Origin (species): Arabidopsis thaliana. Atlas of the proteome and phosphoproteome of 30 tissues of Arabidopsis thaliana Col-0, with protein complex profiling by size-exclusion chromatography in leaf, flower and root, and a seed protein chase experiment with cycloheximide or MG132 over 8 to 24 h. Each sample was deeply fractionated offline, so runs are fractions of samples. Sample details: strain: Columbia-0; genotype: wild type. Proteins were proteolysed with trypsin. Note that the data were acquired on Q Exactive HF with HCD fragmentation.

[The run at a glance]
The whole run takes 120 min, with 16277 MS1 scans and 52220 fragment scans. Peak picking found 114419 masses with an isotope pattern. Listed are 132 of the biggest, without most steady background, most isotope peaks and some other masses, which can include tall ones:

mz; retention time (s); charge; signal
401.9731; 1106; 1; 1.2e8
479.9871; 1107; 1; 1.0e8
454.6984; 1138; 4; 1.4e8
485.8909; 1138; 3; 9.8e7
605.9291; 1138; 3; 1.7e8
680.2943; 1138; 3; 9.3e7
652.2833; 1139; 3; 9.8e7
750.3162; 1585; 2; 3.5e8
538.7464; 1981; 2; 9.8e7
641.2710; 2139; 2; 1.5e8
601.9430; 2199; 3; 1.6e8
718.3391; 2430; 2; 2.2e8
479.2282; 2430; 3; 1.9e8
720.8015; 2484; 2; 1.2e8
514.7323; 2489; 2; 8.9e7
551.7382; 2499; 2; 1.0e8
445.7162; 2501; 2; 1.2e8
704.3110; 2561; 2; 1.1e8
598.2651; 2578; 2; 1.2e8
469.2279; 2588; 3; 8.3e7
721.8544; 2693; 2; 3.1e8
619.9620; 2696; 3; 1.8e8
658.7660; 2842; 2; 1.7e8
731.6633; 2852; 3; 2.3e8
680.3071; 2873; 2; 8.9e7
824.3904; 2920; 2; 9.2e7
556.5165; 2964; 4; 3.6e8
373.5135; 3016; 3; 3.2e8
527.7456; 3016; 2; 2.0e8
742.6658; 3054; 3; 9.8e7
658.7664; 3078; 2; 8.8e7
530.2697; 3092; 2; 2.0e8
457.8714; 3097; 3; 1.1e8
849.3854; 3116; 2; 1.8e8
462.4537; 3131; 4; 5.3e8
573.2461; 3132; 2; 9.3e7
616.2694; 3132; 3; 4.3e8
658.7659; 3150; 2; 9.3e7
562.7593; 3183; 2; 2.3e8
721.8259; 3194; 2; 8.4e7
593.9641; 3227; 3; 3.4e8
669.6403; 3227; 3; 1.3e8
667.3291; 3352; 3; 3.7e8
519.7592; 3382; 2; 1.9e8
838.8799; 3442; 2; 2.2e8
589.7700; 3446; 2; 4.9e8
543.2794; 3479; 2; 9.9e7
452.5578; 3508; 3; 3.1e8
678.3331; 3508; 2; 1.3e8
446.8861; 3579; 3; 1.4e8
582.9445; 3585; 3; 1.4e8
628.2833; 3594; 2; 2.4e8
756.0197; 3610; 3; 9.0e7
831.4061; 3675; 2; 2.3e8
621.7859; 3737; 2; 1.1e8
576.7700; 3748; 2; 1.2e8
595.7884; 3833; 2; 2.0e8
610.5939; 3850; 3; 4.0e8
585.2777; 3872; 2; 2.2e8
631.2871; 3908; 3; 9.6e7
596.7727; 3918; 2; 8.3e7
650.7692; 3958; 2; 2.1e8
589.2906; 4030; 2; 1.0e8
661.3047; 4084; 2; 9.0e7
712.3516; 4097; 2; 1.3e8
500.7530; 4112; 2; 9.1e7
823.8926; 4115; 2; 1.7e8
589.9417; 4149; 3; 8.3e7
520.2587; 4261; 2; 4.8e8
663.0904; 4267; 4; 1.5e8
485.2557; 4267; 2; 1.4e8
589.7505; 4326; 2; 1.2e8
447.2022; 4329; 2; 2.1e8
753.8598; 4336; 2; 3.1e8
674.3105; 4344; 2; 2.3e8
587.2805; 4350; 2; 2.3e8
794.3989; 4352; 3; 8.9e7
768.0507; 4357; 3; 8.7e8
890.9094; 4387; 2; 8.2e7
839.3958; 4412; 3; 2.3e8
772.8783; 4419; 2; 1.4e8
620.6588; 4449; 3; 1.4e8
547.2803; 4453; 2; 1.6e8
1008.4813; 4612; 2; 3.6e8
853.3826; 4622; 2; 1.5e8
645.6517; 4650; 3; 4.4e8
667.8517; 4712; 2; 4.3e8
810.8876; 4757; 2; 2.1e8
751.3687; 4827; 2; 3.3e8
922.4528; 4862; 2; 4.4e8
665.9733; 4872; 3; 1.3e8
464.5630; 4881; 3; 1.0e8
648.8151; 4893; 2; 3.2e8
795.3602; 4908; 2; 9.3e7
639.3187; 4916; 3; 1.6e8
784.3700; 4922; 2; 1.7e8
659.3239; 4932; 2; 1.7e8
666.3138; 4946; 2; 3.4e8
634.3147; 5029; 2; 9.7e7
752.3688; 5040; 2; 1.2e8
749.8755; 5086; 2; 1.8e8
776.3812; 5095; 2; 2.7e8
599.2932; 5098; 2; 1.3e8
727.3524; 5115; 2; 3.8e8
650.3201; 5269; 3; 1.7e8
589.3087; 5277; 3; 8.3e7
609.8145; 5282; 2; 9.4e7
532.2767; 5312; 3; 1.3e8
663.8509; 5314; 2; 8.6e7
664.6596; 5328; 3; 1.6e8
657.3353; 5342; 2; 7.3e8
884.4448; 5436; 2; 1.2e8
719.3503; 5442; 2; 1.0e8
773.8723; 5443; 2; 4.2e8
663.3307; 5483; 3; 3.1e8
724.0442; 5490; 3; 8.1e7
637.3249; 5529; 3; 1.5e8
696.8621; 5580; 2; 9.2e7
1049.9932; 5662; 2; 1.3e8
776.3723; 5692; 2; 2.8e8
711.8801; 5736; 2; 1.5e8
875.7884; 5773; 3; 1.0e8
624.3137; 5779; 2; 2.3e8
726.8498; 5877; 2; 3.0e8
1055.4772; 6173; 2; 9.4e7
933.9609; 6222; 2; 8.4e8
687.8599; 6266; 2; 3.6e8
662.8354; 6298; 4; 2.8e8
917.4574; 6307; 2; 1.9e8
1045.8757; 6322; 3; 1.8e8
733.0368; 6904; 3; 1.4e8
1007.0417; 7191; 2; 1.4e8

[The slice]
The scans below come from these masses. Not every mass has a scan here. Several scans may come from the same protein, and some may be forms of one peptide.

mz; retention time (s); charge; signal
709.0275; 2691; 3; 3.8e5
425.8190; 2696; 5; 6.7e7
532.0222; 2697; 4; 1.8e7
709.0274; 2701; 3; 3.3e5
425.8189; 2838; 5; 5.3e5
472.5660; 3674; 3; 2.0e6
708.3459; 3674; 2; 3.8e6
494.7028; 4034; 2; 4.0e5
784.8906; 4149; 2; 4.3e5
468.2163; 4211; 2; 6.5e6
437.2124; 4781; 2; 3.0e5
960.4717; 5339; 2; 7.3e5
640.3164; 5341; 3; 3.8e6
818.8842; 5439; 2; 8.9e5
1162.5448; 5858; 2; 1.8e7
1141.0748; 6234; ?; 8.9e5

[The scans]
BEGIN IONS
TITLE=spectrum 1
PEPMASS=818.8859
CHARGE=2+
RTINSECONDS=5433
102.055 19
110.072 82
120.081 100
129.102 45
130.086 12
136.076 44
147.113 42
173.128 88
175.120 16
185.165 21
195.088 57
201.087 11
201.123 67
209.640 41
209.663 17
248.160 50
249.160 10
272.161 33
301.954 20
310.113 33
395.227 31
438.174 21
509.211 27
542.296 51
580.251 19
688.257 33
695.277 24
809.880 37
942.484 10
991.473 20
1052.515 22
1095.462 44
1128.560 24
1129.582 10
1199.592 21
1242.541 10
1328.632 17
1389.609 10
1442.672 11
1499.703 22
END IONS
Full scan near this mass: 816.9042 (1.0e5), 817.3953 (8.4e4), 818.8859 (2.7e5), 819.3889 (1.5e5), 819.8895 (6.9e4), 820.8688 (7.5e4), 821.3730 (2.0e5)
Candidate: HGDQAADTLADFFTK
Posterior probability: 99%
Labelled peaks: y1+ +K at 147.113; y2+ +T at 248.160; y3+ +F at 395.227; y4+ +F at 542.296; y8+ at 942.484; y10+ +AD at 1128.560; y11+ +A at 1199.592; y13+ +DQ at 1442.672; y14+ +G at 1499.703; b2+ +HG at 195.088; b3+ +D at 310.113; b4+ +Q at 438.174; b5+ +A at 509.211; b6+ +A at 580.251; b7+ +D at 695.277; b11+ at 1095.462; b12+ +F at 1242.541; b13+ +F at 1389.609; y1-H2O+ at 129.102; y1-NH3+ at 130.086; p-H2O++ at 809.880; imm H at 110.072; imm F at 120.081

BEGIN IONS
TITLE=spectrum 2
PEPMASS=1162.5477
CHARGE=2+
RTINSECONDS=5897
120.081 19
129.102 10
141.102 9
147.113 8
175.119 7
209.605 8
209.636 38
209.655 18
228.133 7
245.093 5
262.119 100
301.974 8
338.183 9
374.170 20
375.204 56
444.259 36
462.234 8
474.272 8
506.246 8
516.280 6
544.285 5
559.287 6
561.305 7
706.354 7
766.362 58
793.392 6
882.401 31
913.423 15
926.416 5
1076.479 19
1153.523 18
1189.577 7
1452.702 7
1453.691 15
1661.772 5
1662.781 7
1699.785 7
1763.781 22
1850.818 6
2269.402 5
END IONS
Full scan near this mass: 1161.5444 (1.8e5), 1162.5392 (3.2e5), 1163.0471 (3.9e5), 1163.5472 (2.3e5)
Candidate: FNIVSPGADM[Oxidation]SIYFPYTEEK
Posterior probability: 99%
Labelled peaks: y1+ +K at 147.113; y4+ +TEE at 506.246; y6+ +PY at 766.362; y7+ +F at 913.423; y9+ +IY at 1189.577; y15+ at 1763.781; y15++ at 882.401; y16+ +S at 1850.818; b2+ +FN at 262.119; b3+ +I at 375.204; b4+ +V at 474.272; b5+ +S at 561.305; y1-H2O+ at 129.102; y15-CH4SO+ at 1699.785; b2-NH3+ at 245.093; internal NI at 228.133; imm F at 120.081

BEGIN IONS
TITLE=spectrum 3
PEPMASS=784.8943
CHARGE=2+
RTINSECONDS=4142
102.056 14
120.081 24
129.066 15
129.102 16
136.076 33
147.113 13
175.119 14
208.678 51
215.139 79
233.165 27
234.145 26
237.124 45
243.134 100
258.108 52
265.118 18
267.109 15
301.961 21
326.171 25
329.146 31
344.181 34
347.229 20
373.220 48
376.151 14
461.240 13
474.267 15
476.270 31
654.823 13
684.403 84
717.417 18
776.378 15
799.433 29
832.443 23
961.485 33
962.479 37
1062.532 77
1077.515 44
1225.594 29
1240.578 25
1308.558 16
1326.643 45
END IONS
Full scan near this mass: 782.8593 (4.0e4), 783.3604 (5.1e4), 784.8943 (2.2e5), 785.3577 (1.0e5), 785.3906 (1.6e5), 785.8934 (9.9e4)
Candidate: LETYTEDAAVELSK
Posterior probability: 90%
Labelled peaks: y1+ +K at 147.113; y2+ +S at 234.145; y3+ +L at 347.229; y4+ +E at 476.270; y7+ +AAV at 717.417; y8+ +D at 832.443; y9+ +E at 961.485; y10+ +T at 1062.532; y11+ +Y at 1225.594; y12+ +T at 1326.643; b2+ +LE at 243.134; b3+ +T at 344.181; y1-H2O+ at 129.102; y12-H2O++ at 654.823; b3-H2O+ at 326.171; a2+ at 215.139; p-NH3++ at 776.378; internal TY-CO at 237.124; internal DAA at 258.108; internal TY at 265.118; imm E at 102.056; imm Y at 136.076

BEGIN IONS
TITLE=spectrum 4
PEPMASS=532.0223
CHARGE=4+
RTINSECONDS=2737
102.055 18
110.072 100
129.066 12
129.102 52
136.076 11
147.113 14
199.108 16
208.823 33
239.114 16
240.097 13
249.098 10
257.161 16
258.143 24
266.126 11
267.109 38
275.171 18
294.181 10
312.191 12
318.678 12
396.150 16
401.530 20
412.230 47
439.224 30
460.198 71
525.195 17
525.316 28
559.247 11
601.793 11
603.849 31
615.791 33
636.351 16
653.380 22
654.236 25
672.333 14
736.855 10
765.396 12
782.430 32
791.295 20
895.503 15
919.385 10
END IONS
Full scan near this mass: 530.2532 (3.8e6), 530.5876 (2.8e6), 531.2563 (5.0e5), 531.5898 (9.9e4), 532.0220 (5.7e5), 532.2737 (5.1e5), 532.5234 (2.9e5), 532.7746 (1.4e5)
Candidate: HEEEEHKPTLLEQLHQK
Posterior probability: 99%
Labelled peaks: y1+ +K at 147.113; y2+ +Q at 275.171; y3+ +H at 412.230; y4+ +L at 525.316; y7+ +LEQ at 895.503; y10++ +PTL at 603.849; b2+ +HE at 267.109; b3+ +E at 396.150; b4+ +E at 525.195; b5+ +E at 654.236; b6+ +H at 791.295; b7+ +K at 919.385; b7++ at 460.198; b9++ +PT at 559.247; b10++ +L at 615.791; b11++ +L at 672.333; b12++ +E at 736.855; y1-H2O+ at 129.102; y2-H2O+ at 257.161; y2-NH3+ at 258.143; y5-NH3+ at 636.351; y5-NH3++ at 318.678; y6-NH3+ at 765.396; b2-H2O+ at 249.098; a2+ at 239.114; internal PT at 199.108; internal HQ at 266.126; internal PTL-H2O at 294.181; internal PTL at 312.191; imm E at 102.055; imm H at 110.072

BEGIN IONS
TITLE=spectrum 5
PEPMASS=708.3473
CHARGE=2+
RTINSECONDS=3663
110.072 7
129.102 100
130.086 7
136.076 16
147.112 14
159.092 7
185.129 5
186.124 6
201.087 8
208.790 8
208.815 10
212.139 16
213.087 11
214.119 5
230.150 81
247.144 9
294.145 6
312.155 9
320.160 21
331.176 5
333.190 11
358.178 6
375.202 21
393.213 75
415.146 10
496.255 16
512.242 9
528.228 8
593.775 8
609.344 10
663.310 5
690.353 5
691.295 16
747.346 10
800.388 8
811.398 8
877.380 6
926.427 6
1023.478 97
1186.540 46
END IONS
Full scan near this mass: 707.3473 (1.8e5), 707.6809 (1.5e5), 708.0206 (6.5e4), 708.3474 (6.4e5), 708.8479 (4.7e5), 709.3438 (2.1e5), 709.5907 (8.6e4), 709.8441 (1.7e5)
Candidate: TKYPDSDIYWK
Posterior probability: 99%
Labelled peaks: y1+ +K at 147.112; y2+ +W at 333.190; y3+ +Y at 496.255; y4+ +I at 609.344; y6+ +SD at 811.398; y7+ +D at 926.427; y8+ +P at 1023.478; y8++ at 512.242; y9+ +Y at 1186.540; y9++ at 593.775; b2+ +TK at 230.150; b3+ +Y at 393.213; y1-H2O+ at 129.102; y1-NH3+ at 130.086; b2-H2O+ at 212.139; b3-H2O+ at 375.202; b5-H2O++ at 294.145; internal PD at 213.087; internal PDSD at 415.146; internal PDSDI at 528.228; internal PDSDIY at 691.295; imm Y at 136.076; imm W at 159.092

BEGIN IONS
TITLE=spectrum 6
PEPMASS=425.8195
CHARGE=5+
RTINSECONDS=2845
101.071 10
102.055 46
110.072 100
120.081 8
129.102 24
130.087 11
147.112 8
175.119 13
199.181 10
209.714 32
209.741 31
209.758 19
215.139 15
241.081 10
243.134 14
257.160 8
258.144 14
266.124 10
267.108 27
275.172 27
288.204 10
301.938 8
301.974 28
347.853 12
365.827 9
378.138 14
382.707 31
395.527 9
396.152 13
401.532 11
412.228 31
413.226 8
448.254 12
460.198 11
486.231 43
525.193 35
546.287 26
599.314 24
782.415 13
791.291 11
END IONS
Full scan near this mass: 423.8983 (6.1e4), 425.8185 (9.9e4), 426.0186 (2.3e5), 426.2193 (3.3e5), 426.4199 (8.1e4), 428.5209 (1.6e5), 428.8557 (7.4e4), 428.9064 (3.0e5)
The same neutral mass as scan 4, at another charge, but 2 min later. The peaks in common include scan 4's b2+, b3+, b4+, b6+, b7++, y1+, y2+ and y3+.
Candidate: HEEEEHKPTLLEQLHQK
Posterior probability: 99%
Labelled peaks: y1+ +K at 147.112; y2+ +Q at 275.172; y3+ +H at 412.228; y6+ +EQL at 782.415; y7++ +L at 448.254; b2+ +HE at 267.108; b3+ +E at 396.152; b4+ +E at 525.193; b6+ +EH at 791.291; b7++ +K at 460.198; y1-H2O+ at 129.102; y1-NH3+ at 130.087; y2-H2O+ at 257.160; y2-NH3+ at 258.144; y6-H2O++ at 382.707; b3-H2O+ at 378.138; internal TL at 215.139; internal LE at 243.134; internal HQ at 266.124; imm Q at 101.071; imm E at 102.055; imm H at 110.072

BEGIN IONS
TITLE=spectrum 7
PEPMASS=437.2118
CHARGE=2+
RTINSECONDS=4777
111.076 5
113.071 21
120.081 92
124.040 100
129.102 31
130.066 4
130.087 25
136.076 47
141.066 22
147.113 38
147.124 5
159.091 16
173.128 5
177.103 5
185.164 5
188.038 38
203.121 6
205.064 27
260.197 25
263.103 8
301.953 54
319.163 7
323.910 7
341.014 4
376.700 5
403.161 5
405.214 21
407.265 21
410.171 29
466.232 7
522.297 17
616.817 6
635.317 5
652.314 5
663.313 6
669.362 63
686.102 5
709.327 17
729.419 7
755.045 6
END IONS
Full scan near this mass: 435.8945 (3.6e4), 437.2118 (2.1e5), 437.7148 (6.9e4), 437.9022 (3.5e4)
Candidate: GM[Oxidation]FDFLK
Posterior probability: 99%
Labelled peaks: y1+ +K at 147.113; y2+ +L at 260.197; y3+ +F at 407.265; y4+ +D at 522.297; y5+ +F at 669.362; b2+ +GM[Oxidation] at 205.064; y1-H2O+ at 129.102; y1-NH3+ at 130.087; b2-CH4SO+ at 141.066; b4-CH4SO+ at 403.161; b6-CH4SO+ at 663.313; p-CH4SO++ at 405.214; internal FDF at 410.171; imm F at 120.081

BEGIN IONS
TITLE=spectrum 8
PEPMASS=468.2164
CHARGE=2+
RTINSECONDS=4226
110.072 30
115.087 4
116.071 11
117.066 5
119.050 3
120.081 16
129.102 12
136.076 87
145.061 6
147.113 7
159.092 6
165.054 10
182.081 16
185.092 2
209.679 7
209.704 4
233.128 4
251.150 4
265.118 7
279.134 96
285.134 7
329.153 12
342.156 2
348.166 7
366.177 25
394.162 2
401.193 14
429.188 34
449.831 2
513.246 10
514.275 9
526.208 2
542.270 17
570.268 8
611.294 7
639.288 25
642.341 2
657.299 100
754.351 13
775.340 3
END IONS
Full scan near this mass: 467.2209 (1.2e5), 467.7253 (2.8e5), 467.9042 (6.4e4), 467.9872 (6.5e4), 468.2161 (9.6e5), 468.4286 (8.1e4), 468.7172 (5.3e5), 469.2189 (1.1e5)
Candidate: SGFHIDPY
Posterior probability: 98%
Labelled peaks: y1+ +Y at 182.081; y2+ +P at 279.134; y3+ +D at 394.162; b2+ +SG at 145.061; b4+ +FH at 429.188; b5+ +I at 542.270; b6+ +D at 657.299; b6++ at 329.153; b7+ +P at 754.351; b6-H2O+ at 639.288; a2+ at 117.066; a4+ at 401.193; a5+ at 514.275; internal HI at 251.150; internal FH at 285.134; internal GFH at 342.156; internal HID at 366.177; internal FHID at 513.246; imm H at 110.072; imm F at 120.081; imm Y at 136.076

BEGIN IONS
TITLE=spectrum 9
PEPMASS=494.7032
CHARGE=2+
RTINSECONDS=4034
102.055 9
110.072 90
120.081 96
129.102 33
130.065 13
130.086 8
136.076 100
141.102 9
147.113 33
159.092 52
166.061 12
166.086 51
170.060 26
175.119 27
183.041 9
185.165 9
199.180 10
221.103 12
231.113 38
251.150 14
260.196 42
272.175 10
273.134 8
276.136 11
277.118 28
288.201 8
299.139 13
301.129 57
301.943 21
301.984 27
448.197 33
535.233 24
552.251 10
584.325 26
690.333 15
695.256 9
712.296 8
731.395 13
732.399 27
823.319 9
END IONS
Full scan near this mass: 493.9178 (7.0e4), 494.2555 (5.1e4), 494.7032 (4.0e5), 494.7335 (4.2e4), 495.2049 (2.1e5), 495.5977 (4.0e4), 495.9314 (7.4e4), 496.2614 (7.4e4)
Candidate: YHFSC[Carbamidomethyl]QF
Posterior probability: 95%
Labelled peaks: y1+ +F at 166.086; b2+ +YH at 301.129; b3+ +F at 448.197; b4+ +S at 535.233; b5+ +C[Carbamidomethyl] at 695.256; b6+ +Q at 823.319; y2-H2O+ at 276.136; y2-NH3+ at 277.118; a2+ at 273.134; imm H at 110.072; imm F at 120.081; imm Y at 136.076

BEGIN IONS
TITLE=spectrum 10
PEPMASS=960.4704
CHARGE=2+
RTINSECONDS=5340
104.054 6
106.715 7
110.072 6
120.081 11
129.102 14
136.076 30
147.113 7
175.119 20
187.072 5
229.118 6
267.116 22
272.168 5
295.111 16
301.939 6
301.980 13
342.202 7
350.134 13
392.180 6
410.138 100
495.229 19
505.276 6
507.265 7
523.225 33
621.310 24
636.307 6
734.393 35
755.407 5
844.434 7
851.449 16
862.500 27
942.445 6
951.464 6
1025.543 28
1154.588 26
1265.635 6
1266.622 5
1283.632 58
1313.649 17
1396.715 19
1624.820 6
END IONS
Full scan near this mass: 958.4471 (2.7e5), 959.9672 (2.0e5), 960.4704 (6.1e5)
Candidate: MYDLIEEYKLNGQFR as its M+1 isotope
Posterior probability: 99%
Labelled peaks: y1+ +R at 175.119; y4+ +GQF at 507.265; y5+ +N at 621.310; y6+ +L at 734.393; y7+ +K at 862.500; y8+ +Y at 1025.543; y9+ +E at 1154.588; y10+ +E at 1283.632; y11+ +I at 1396.715; y12++ +L at 755.407; y13+ +D at 1624.820; b2+ +MY at 295.111; b3+ +D at 410.138; b4+ +L at 523.225; b5+ +I at 636.307; y10-H2O+ at 1265.635; y10-NH3+ at 1266.622; a2+ at 267.116; a4+ at 495.229; p-NH3++ at 951.464; internal DL at 229.118; internal DLI at 342.202; internal YDL at 392.180; imm M at 104.054; imm F at 120.081; imm Y at 136.076

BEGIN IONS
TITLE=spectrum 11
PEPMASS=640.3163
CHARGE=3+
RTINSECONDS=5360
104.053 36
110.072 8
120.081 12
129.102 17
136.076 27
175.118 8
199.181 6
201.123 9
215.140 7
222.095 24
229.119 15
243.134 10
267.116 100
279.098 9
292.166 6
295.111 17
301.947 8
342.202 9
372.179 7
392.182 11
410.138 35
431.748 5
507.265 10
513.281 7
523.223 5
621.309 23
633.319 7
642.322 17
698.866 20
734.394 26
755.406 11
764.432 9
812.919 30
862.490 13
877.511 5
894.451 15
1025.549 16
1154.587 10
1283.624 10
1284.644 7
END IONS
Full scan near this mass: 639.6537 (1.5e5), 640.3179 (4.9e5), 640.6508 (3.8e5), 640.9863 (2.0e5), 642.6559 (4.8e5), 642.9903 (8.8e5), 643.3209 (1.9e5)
Candidate: MYDLIEEYKLNGQFR
Posterior probability: 99%
Labelled peaks: y1+ +R at 175.118; y4+ +GQF at 507.265; y5+ +N at 621.309; y6+ +L at 734.394; y7+ +K at 862.490; y7++ at 431.748; y8+ +Y at 1025.549; y8++ at 513.281; y9+ +E at 1154.587; y10+ +E at 1283.624; y10++ at 642.322; y11++ +I at 698.866; y12++ +L at 755.406; y13++ +D at 812.919; y14++ +Y at 894.451; b2+ +MY at 295.111; b3+ +D at 410.138; b4+ +L at 523.223; y10-H2O++ at 633.319; a2+ at 267.116; internal DL-CO at 201.123; internal IE-CO at 215.140; internal DL at 229.119; internal IE at 243.134; internal YD at 279.098; internal YK at 292.166; internal DLI at 342.202; internal IEE at 372.179; internal YDL at 392.182; imm M at 104.053; imm F at 120.081; imm Y at 136.076

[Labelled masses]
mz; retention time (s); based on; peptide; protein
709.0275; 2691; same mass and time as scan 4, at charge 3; HEEEEHKPTLLEQLHQK; ERD10
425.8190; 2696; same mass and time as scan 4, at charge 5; HEEEEHKPTLLEQLHQK; ERD10
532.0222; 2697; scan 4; HEEEEHKPTLLEQLHQK; ERD10
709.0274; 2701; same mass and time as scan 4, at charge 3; HEEEEHKPTLLEQLHQK; ERD10
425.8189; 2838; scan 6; HEEEEHKPTLLEQLHQK; ERD10
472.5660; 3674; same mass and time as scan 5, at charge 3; TKYPDSDIYWK; SUS1 (or a close relative)
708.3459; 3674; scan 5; TKYPDSDIYWK; SUS1 (or a close relative)
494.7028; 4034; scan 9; YHFSC[Carbamidomethyl]QF; SUS1 (or a close relative)
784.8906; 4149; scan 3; LETYTEDAAVELSK; SUS1
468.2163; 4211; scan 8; SGFHIDPY; SUS1 (or a close relative)
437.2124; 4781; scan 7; GM[Oxidation]FDFLK; ERD10
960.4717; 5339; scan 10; MYDLIEEYKLNGQFR as its M+1 isotope; SUS1
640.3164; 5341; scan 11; MYDLIEEYKLNGQFR; SUS1
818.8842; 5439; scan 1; HGDQAADTLADFFTK; SUS1
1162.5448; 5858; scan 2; FNIVSPGADM[Oxidation]SIYFPYTEEK; SUS1
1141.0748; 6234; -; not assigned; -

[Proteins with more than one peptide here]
- Scans 1, 2, 3, 5, 8, 9, 10 and 11: 7 peptides of Sucrose synthase 1 (SUS1, P49040). These scans cover residues 389-402, 443-453, 459-465, 521-540, 629-643 and 708-730 of its 808 residues. 3 of the peptides could also come from a close relative.
- Scans 4, 6 and 7: 2 peptides of Dehydrin ERD10 (ERD10, P42759). These scans cover residues 31-37 and 70-86 of its 260 residues.